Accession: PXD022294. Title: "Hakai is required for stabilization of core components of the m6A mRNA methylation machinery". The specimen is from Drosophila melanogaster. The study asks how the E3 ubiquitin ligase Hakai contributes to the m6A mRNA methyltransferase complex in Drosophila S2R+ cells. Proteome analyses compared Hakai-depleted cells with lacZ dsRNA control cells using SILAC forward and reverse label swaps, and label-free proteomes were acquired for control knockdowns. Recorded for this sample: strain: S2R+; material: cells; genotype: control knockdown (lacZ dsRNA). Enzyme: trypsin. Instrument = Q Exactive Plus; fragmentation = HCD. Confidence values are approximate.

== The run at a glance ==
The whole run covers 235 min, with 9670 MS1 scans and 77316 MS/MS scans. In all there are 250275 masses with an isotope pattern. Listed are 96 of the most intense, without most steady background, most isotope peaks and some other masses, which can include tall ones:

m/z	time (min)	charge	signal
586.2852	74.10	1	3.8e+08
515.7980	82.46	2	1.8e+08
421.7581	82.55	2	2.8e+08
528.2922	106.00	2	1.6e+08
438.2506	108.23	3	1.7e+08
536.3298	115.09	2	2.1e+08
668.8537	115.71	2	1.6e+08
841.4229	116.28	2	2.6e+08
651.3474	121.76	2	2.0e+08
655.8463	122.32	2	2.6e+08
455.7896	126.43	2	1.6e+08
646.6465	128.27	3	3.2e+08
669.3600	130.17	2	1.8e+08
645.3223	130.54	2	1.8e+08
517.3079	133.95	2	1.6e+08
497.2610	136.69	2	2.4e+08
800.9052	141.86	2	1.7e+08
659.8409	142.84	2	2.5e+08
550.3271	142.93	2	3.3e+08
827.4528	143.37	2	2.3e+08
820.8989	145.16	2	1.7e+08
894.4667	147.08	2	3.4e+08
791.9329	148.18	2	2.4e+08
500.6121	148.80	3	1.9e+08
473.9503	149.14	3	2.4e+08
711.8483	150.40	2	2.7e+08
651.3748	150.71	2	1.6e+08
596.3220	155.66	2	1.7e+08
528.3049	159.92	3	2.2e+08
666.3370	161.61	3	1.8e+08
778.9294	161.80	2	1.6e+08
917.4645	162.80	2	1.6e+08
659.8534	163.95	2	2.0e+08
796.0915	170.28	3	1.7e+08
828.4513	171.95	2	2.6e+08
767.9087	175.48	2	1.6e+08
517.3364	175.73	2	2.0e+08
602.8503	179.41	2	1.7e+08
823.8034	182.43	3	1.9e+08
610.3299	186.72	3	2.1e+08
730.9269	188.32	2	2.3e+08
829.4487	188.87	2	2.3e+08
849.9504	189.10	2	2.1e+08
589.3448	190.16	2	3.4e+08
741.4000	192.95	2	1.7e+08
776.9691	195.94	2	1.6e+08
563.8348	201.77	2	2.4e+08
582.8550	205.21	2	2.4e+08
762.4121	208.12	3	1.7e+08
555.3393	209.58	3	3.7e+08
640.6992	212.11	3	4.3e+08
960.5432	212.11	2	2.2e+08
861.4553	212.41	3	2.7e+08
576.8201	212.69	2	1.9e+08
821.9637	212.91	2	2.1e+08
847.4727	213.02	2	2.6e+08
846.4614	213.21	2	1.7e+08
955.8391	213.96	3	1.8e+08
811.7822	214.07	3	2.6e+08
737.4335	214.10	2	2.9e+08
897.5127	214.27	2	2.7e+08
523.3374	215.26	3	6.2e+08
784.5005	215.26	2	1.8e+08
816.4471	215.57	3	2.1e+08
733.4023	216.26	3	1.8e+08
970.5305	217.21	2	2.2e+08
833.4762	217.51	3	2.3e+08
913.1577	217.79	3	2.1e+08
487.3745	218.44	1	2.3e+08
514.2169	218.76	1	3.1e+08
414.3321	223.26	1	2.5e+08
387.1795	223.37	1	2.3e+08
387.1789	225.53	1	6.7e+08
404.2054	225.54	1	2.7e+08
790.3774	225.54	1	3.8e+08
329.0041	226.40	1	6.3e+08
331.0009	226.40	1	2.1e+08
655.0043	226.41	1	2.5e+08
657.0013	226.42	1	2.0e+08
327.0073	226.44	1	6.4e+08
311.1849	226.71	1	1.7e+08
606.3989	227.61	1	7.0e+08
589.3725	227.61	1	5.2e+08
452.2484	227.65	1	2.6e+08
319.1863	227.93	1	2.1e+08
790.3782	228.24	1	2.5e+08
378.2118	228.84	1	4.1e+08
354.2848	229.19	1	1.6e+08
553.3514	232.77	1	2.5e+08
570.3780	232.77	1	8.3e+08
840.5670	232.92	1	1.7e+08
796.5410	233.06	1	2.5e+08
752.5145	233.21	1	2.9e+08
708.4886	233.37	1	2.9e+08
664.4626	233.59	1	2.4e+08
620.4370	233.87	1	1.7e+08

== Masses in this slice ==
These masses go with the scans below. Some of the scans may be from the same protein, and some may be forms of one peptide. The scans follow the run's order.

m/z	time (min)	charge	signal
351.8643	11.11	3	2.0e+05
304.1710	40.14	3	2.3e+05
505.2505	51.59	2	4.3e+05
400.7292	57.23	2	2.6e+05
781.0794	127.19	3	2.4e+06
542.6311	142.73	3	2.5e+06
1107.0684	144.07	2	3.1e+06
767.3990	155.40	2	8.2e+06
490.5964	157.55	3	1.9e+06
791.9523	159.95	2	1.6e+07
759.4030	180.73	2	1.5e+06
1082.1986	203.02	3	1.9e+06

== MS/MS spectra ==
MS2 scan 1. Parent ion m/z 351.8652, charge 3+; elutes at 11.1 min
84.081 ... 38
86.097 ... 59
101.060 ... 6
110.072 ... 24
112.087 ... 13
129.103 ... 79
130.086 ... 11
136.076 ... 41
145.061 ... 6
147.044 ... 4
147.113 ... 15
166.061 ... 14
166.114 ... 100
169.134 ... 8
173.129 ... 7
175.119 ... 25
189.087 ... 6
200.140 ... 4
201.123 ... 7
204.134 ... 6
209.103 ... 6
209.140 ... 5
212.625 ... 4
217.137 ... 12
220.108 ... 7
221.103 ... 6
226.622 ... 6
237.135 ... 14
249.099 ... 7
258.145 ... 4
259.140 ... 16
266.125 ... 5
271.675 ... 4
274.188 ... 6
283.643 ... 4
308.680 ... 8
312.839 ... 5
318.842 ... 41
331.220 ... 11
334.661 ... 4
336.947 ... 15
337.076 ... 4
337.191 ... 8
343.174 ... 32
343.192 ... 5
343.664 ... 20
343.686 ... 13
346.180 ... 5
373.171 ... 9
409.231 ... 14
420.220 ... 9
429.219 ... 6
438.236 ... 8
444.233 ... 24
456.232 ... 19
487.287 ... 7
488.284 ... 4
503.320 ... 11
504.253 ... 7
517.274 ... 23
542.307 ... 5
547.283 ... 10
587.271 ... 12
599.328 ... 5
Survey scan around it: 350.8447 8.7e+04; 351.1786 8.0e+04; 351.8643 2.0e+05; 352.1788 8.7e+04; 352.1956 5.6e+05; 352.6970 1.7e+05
Annotated peaks: 175.119 = y1; 420.220 = y4; 517.274 = y5; 259.140 = y5(2+); 409.231 = y8(2+); 318.842 = y9(3+); 237.135 = b2; 308.680 = b6-H2O(2+); 209.140 = a2; 84.081 = imm K-NH3; 110.072 = imm H; 112.087 = imm R-NH3
Suggested sequence: VHATKPSASR
P(correct): 90%
Next best: none in contention
Source protein: Putative rRNA methyltransferase (dSpb1, Q9VXK5)

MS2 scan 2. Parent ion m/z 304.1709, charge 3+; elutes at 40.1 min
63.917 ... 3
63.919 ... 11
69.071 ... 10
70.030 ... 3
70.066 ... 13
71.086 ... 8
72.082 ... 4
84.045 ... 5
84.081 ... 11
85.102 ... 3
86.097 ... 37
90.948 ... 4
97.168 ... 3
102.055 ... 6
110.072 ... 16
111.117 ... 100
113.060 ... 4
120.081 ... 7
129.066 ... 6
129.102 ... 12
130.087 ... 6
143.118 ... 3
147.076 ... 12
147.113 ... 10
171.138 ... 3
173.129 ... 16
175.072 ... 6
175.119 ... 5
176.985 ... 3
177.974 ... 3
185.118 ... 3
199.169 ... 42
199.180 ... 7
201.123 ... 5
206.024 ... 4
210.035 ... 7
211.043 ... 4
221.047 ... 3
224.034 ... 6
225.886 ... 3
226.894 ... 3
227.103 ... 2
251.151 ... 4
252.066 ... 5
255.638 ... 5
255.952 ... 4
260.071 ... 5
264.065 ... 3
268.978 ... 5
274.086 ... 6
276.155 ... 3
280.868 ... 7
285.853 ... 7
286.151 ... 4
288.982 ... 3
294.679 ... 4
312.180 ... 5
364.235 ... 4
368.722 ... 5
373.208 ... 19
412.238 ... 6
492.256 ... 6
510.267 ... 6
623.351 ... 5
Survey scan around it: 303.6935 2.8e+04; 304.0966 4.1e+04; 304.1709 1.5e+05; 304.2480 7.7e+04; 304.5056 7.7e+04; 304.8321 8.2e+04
Annotated peaks: 147.113 = y1; 276.155 = y2; 373.208 = y3; 510.267 = y4; 255.638 = y4(2+); 623.351 = y5; 312.180 = y5(2+); 368.722 = y6(2+); 412.238 = y7(2+); 175.072 = b2; 129.102 = y1-H2O; 130.087 = y1-NH3; 492.256 = y4-H2O; 147.076 = a2; 364.235 = int(LLH); 70.066 = imm P; 84.045 = imm E-H2O; 84.081 = imm K-NH3; 86.097 = imm L/I; 102.055 = imm E; 110.072 = imm H
Suggested sequence: SSLLHPEK
P(correct): 99%
Next best: none in contention
Source protein: Putative rRNA methyltransferase (dSpb1, Q9VXK5)

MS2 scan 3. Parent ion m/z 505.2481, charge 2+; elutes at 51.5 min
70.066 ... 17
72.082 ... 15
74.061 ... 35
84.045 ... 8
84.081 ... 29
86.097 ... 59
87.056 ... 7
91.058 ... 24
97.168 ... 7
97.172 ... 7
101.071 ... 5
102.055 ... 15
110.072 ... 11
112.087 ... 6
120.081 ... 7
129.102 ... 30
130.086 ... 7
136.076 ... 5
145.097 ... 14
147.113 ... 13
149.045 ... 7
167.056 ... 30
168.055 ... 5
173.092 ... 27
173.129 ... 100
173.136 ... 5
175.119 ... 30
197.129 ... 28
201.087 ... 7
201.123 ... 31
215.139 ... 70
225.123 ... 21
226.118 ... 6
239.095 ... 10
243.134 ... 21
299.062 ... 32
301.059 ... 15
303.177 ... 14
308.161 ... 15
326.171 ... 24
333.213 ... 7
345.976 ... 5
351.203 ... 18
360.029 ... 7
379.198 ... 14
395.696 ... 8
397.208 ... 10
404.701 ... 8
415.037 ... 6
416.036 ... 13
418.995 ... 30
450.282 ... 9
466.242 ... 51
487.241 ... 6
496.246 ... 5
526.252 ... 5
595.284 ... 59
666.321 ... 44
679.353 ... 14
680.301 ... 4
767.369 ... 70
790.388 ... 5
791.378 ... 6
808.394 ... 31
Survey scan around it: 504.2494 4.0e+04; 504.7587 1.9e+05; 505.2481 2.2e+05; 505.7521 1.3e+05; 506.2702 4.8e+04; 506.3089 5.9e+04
Annotated peaks: 175.119 = y1; 303.177 = y2; 466.242 = y3; 595.284 = y4; 666.321 = y5; 767.369 = y6; 243.134 = b2; 225.123 = b2-H2O; 326.171 = b3-H2O; 397.208 = b4-H2O; 526.252 = b5-H2O; 102.055 = a1; 215.139 = a2; 496.246 = parent-H2O(2+); 145.097 = int(TA-CO); 173.092 = int(TA); 201.087 = int(AE); 74.061 = imm T; 84.045 = imm E-H2O; 86.097 = imm L/I; 101.071 = imm Q; 112.087 = imm R-NH3; 136.076 = imm Y
Suggested sequence: ELTAEYQR
P(correct): 90%
Next best: none in contention
Source protein: Putative rRNA methyltransferase (dSpb1, Q9VXK5)

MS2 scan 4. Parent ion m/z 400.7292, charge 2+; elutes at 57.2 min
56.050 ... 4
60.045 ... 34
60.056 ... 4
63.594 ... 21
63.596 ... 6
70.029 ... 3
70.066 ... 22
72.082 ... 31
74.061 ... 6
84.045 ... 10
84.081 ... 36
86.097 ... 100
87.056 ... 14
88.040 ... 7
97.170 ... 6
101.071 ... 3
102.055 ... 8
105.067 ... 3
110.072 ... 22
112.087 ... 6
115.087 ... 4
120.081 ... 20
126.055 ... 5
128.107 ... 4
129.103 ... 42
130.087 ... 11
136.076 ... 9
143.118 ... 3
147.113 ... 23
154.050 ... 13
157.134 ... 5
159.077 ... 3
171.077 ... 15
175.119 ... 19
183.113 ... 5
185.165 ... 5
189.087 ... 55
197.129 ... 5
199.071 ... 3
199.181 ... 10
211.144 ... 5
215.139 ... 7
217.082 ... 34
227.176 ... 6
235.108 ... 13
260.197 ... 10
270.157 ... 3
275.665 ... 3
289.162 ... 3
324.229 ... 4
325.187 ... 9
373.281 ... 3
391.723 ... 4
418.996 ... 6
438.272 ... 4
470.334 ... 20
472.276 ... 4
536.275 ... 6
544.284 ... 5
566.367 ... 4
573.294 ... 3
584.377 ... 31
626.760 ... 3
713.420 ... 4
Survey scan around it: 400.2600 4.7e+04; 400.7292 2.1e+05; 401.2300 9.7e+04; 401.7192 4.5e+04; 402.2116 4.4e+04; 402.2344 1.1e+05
Annotated peaks: 147.113 = y1; 260.197 = y2; 373.281 = y3; 470.334 = y4; 584.377 = y5; 713.420 = y6; 217.082 = b2; 129.103 = y1-H2O; 130.087 = y1-NH3; 199.071 = b2-H2O; 60.045 = a1; 189.087 = a2; 391.723 = parent-H2O(2+); 199.181 = int(LI-CO); 211.144 = int(PL); 227.176 = int(LI); 324.229 = int(PLI); 325.187 = int(NPL); 438.272 = int(NPLI); 70.066 = imm P; 84.045 = imm E-H2O; 84.081 = imm K-NH3; 86.097 = imm L/I; 87.056 = imm N; 102.055 = imm E
Suggested sequence: SENPLIK
P(correct): 99%
Next best: none in contention
Source protein: Putative rRNA methyltransferase (dSpb1, Q9VXK5)

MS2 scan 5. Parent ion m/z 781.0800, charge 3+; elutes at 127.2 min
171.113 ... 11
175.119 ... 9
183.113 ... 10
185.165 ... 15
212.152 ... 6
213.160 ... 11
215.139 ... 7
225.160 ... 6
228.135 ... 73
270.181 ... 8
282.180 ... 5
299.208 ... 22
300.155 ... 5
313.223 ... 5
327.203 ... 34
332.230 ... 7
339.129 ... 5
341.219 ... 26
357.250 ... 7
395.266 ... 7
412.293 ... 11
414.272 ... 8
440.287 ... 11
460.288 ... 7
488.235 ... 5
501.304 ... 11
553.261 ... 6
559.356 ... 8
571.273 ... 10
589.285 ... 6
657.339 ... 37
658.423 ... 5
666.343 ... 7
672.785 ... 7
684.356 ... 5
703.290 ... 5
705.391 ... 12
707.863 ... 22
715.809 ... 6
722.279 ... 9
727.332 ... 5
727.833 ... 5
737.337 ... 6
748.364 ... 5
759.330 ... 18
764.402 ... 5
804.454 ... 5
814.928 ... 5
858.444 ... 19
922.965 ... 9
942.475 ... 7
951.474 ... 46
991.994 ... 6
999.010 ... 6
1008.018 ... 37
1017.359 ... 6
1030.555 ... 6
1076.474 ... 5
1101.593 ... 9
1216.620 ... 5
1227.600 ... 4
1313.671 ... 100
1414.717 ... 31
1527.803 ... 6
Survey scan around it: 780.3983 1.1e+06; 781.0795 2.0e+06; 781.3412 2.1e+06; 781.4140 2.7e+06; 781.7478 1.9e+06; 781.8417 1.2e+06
Annotated peaks: 332.230 = y3; 460.288 = y4; 559.356 = y5; 658.423 = y6; 1030.555 = y9; 1101.593 = y10; 1216.620 = y11; 1313.671 = y12; 657.339 = y12(2+); 1414.717 = y13; 707.863 = y13(2+); 1527.803 = y14; 764.402 = y14(2+); 814.928 = y15(2+); 858.444 = y16(2+); 922.965 = y17(2+); 951.474 = y18(2+); 1008.018 = y19(2+); 228.135 = b3; 327.203 = b4; 440.287 = b5; 942.475 = y18-H2O(2+); 999.010 = y19-H2O(2+); 299.208 = a4; 412.293 = a5; 171.113 = int(VA); 185.165 = int(VL-CO); 213.160 = int(VL); 215.139 = int(TL); 270.181 = int(VAV); 300.155 = int(LGE); 341.219 = int(AVLG)
Suggested sequence: GVAVLGESTLTPDANEEVVQGKK
P(correct): 99%
Next best: none in contention
Source protein: Putative rRNA methyltransferase (dSpb1, Q9VXK5)

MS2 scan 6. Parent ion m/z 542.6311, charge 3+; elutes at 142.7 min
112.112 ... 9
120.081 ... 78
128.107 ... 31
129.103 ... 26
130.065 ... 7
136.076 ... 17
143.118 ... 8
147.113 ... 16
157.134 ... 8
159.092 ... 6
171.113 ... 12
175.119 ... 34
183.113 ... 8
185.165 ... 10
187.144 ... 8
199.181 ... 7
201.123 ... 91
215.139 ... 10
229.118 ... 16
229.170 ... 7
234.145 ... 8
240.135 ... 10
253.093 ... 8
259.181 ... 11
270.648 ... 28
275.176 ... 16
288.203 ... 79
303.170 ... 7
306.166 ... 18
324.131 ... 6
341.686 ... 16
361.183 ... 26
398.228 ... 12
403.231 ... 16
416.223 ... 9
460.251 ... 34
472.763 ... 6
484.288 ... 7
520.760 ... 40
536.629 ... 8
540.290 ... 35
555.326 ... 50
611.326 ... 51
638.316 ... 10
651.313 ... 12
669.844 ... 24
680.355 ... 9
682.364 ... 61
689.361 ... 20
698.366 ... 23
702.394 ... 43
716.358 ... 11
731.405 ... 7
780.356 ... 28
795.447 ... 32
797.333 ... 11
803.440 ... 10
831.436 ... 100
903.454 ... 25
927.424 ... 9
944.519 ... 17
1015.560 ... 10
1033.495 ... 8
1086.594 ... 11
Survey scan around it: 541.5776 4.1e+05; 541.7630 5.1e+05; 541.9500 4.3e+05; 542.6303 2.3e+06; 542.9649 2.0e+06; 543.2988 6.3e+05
Annotated peaks: 175.119 = y1; 288.203 = y2; 403.231 = y3; 540.290 = y4; 270.648 = y4(2+); 611.326 = y5; 306.166 = y5(2+); 682.364 = y6; 341.686 = y6(2+); 795.447 = y7; 398.228 = y7(2+); 555.326 = b5; 702.394 = b6; 831.436 = b7; 416.223 = b7(2+); 944.519 = b8; 472.763 = b8(2+); 1015.560 = b9; 1086.594 = b10; 669.844 = b12(2+); 803.440 = a7; 536.629 = parent-H2O(3+); 143.118 = int(LG-CO); 171.113 = int(LG); 201.123 = int(DL-CO); 229.118 = int(DL); 253.093 = int(HD); 324.131 = int(AHD); 120.081 = imm F
Suggested sequence: RLLGDFELAAHDLR
P(correct): 99%
Next best: none in contention
Source protein: Hsc70-interacting protein 2 (HIP-R, Q86DS1)

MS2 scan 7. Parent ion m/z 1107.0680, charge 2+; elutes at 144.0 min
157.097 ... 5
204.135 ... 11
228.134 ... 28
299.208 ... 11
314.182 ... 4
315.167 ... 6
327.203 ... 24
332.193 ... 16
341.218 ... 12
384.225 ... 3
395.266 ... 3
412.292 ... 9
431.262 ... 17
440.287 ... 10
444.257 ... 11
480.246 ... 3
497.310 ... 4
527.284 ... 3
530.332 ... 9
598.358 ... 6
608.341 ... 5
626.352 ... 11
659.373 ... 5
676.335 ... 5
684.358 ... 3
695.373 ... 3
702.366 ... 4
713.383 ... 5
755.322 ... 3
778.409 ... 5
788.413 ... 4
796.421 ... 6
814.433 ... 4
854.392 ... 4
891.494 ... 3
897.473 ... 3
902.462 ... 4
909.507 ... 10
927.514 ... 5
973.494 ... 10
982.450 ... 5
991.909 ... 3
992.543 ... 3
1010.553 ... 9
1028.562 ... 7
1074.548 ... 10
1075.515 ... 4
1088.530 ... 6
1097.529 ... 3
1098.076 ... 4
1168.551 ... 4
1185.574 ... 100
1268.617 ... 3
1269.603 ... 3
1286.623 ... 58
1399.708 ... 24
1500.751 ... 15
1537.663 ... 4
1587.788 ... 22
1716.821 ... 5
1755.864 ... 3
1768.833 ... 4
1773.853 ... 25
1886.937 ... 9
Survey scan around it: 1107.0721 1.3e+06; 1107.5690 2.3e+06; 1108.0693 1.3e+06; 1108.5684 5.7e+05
Against scan 5, this peptide measures about 128.10 Da lighter. Shared peaks include that scan's b3, b4 and b5. Shifted by that mass: scan 5's y3 to 204.135 (y2 here), y4 to 332.193 (y3 here), y5 to 431.262 (y4 here), y6 to 530.332 (y5 here), y9 to 902.462 (y8 here).
Annotated peaks: 204.135 = y2; 332.193 = y3; 431.262 = y4; 530.332 = y5; 659.373 = y6; 788.413 = y7; 902.462 = y8; 973.494 = y9; 1088.530 = y10; 1185.574 = y11; 1286.623 = y12; 1399.708 = y13; 1500.751 = y14; 1587.788 = y15; 1716.821 = y16; 1773.853 = y17; 1886.937 = y18; 157.097 = b2; 228.134 = b3; 327.203 = b4; 440.287 = b5; 497.310 = b6; 626.352 = b7; 713.383 = b8; 814.433 = b9; 927.514 = b10; 1028.562 = b11; 314.182 = y3-H2O; 315.167 = y3-NH3; 1168.551 = y11-NH3; 1268.617 = y12-H2O; 1269.603 = y12-NH3; 608.341 = b7-H2O; 695.373 = b8-H2O; 796.421 = b9-H2O; 909.507 = b10-H2O; 1010.553 = b11-H2O; 299.208 = a4; 412.292 = a5; 598.358 = a7; 341.218 = int(AVLG); 384.225 = int(VVQG)
Suggested sequence: GVAVLGESTLTPDANEEVVQGK
P(correct): 99%
Next best: none in contention
Source protein: Putative rRNA methyltransferase (dSpb1, Q9VXK5)

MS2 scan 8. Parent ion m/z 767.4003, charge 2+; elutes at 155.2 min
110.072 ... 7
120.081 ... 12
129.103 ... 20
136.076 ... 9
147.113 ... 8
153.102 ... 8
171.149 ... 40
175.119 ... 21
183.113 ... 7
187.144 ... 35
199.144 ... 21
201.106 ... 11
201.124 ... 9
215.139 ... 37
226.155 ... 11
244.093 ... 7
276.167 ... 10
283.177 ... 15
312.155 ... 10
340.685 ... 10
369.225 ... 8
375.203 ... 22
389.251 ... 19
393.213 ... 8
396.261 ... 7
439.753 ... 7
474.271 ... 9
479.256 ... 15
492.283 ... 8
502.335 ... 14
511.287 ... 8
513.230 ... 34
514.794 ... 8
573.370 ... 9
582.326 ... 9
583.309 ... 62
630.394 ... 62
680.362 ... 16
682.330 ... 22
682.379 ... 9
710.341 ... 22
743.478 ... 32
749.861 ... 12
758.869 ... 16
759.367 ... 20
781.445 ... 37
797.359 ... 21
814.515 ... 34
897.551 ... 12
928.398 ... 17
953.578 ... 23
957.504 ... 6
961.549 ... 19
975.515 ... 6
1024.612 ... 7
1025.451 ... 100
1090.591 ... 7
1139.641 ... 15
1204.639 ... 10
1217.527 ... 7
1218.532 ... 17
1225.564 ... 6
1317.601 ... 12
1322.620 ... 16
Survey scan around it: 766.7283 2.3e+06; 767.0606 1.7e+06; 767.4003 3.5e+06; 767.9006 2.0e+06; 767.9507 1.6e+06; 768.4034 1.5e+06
Annotated peaks: 175.119 = y1; 276.167 = y2; 389.251 = y3; 502.335 = y4; 573.370 = y5; 630.394 = y6; 743.478 = y7; 814.515 = y8; 961.549 = y9; 1090.591 = y10; 1204.639 = y11; 201.124 = b2; 897.551 = y9-CH4SO; 183.113 = b2-H2O; 312.155 = b3-H2O
Suggested sequence: LSENEM(ox)ALGALLTR
P(correct): 99%
Next best: none in contention
Source protein: Putative rRNA methyltransferase (dSpb1, Q9VXK5)

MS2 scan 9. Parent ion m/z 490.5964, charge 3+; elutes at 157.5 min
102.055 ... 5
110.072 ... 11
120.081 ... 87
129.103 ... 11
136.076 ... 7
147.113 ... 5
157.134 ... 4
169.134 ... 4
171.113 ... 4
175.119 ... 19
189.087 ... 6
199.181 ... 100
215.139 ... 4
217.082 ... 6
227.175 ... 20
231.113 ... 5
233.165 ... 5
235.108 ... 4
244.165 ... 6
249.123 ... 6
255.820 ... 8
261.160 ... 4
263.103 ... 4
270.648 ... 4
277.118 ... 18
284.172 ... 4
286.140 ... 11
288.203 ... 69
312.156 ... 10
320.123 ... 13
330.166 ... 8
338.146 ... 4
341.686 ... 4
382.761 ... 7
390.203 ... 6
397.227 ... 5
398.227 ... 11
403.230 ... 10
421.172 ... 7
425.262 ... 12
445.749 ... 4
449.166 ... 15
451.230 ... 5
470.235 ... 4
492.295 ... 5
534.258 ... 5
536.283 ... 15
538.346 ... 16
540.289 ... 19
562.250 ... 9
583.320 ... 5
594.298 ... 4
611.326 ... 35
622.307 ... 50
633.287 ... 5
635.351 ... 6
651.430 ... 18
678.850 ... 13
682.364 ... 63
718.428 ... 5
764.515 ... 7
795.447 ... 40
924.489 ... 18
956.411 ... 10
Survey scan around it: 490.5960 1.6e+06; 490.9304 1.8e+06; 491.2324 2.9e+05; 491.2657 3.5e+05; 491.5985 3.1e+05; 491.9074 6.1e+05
Relative to scan 6, this peptide measures about 156.10 Da lighter. Recurring here: that scan's y3, y4, y4(2+), y5, y6, y6(2+), y7 and y7(2+).
Annotated peaks: 175.119 = y1; 288.203 = y2; 403.230 = y3; 540.289 = y4; 270.648 = y4(2+); 611.326 = y5; 682.364 = y6; 341.686 = y6(2+); 795.447 = y7; 398.227 = y7(2+); 924.489 = y8; 536.283 = y9(2+); 622.307 = y11(2+); 678.850 = y12(2+); 227.175 = b2; 594.298 = y5-NH3; 199.181 = a2; 171.113 = int(LG); 235.108 = int(DF-CO); 249.123 = int(FE-CO); 263.103 = int(DF); 277.118 = int(FE); 286.140 = int(LGD); 320.123 = int(GDF); 390.203 = int(FEL); 449.166 = int(GDFE); 102.055 = imm E; 110.072 = imm H; 120.081 = imm F
Suggested sequence: LLGDFELAAHDLR
P(correct): 99%
Next best: none in contention
Source protein: Hsc70-interacting protein 2 (HIP-R, Q86DS1)

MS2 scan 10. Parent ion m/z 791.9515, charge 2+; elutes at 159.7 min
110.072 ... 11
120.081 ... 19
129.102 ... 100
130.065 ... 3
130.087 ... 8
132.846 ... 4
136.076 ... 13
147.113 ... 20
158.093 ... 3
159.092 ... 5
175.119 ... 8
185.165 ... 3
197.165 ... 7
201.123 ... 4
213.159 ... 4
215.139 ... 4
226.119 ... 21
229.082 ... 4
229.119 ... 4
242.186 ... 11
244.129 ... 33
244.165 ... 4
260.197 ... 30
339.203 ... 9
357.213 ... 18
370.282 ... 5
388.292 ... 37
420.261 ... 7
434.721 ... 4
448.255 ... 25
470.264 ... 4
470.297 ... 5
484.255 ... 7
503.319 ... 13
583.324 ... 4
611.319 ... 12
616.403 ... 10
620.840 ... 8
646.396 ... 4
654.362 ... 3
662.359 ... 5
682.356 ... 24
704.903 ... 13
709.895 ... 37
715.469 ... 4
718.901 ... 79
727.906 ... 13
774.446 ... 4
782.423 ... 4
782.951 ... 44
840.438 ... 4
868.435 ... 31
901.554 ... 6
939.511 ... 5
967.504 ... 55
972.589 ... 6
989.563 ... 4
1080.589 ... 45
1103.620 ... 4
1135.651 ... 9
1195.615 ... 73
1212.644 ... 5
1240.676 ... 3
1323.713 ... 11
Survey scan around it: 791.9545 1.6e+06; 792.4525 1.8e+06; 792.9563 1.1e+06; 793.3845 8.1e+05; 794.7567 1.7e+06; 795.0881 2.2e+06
Annotated peaks: no assignments
Suggested sequence: unknown

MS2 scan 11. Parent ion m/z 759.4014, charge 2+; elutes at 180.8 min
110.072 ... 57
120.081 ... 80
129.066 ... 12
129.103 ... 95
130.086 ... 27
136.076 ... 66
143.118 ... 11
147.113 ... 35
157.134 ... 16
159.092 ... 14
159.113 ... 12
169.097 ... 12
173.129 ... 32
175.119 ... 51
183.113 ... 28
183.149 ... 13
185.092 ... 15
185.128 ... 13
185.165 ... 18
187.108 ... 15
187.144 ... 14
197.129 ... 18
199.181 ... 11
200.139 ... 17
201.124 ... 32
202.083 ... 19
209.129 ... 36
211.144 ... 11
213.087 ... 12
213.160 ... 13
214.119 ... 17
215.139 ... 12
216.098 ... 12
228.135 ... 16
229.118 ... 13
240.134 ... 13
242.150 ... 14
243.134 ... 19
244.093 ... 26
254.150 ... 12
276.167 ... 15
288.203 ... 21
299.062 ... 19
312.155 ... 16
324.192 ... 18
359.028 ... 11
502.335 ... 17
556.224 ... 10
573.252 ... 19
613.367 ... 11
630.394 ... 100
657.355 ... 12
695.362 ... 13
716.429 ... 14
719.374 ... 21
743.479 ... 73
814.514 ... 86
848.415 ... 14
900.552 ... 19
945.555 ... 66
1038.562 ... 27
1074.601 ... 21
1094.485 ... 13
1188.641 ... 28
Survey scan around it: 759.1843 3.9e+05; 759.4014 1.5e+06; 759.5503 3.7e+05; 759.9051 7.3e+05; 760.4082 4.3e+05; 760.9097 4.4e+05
Compared with scan 8, this peptide measures about 16.00 Da lighter. Recurring here: that scan's b2, y1, y2, y4, y6, y7 and y8. Shifted by that mass: that scan's y9 to 945.555, y10 to 1074.601, y11 to 1188.641.
Annotated peaks: 175.119 = y1; 276.167 = y2; 502.335 = y4; 630.394 = y6; 743.479 = y7; 814.514 = y8; 945.555 = y9; 1074.601 = y10; 1188.641 = y11; 201.124 = b2; 573.252 = b5; 613.367 = y6-NH3; 183.113 = b2-H2O; 312.155 = b3-H2O; 556.224 = b5-NH3; 173.129 = a2; 242.150 = int(ALG)
Suggested sequence: LSENEMALGALLTR
P(correct): 99%
Next best: none in contention
Source protein: Putative rRNA methyltransferase (dSpb1, Q9VXK5)

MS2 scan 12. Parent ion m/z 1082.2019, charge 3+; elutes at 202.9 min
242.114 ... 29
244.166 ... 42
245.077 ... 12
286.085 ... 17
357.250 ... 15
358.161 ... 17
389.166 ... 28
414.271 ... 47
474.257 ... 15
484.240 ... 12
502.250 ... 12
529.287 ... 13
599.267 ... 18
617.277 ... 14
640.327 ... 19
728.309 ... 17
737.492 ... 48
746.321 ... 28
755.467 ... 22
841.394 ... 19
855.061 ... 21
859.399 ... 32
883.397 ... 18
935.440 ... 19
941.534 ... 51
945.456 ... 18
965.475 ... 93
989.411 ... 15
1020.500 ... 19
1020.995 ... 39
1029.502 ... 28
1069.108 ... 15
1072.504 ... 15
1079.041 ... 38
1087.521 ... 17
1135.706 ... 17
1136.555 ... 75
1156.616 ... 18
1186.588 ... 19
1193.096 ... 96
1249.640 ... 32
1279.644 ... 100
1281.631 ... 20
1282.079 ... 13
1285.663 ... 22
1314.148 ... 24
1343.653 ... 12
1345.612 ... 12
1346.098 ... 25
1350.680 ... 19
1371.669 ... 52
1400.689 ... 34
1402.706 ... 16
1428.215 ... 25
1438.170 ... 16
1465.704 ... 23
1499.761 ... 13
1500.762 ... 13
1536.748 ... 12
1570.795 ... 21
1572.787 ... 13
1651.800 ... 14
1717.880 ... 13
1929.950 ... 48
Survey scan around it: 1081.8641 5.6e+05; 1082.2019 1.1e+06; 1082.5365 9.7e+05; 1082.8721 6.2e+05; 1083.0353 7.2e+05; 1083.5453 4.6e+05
Annotated peaks: 244.166 = y2; 357.250 = y3; 941.534 = y8; 1156.616 = y10; 1285.663 = y11; 1400.689 = y12; 1499.761 = y13; 1570.795 = y14; 1717.880 = y15; 1929.950 = y17; 965.475 = y17(2+); 1029.502 = y18(2+); 1079.041 = y19(2+); 1136.555 = y20(2+); 1193.096 = y21(2+); 1249.640 = y22(2+); 1314.148 = y23(2+); 1371.669 = y24(2+); 1428.215 = y25(2+); 389.166 = b4; 502.250 = b5; 617.277 = b6; 746.321 = b7; 859.399 = b8; 1087.521 = b10; 1186.588 = b11; 1020.500 = y18-H2O(2+); 1020.995 = y18-NH3(2+); 242.114 = b3-H2O; 484.240 = b5-H2O; 599.267 = b6-H2O; 728.309 = b7-H2O; 841.394 = b8-H2O; 474.257 = a5; 245.077 = int(DE); 358.161 = int(ELD); 1500.762 = y13 isotope
Suggested sequence: TSAELDELLDVQPDFAVDESQPEETKLPK via the M+1 peak
P(correct): 99%
Next best: none in contention
Source protein: Putative rRNA methyltransferase (dSpb1, Q9VXK5)

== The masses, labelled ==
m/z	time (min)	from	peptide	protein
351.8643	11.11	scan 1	VHATKPSASR	dSpb1
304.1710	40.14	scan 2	SSLLHPEK	dSpb1
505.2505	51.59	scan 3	ELTAEYQR	dSpb1
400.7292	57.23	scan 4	SENPLIK	dSpb1
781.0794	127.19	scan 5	GVAVLGESTLTPDANEEVVQGKK	dSpb1
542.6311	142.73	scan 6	RLLGDFELAAHDLR	HIP-R
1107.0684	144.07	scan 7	GVAVLGESTLTPDANEEVVQGK	dSpb1
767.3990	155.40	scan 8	LSENEM(ox)ALGALLTR	dSpb1
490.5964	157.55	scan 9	LLGDFELAAHDLR	HIP-R
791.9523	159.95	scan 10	unknown	-
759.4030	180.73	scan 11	LSENEMALGALLTR	dSpb1
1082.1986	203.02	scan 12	TSAELDELLDVQPDFAVDESQPEETKLPK via the M+1 peak	dSpb1

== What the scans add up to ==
- Scans 1, 2, 3, 4, 5, 7, 8, 11 and 12: 8 peptides of Putative rRNA methyltransferase (dSpb1, Q9VXK5). These scans cover residues 178-187, 228-235, 416-444, 507-513, 562-584, 629-642 and 686-693 of its 817 residues.
- Scans 6 and 9: 2 peptides of Hsc70-interacting protein 2 (HIP-R, Q86DS1). These scans cover residues 205-218 of its 377 residues.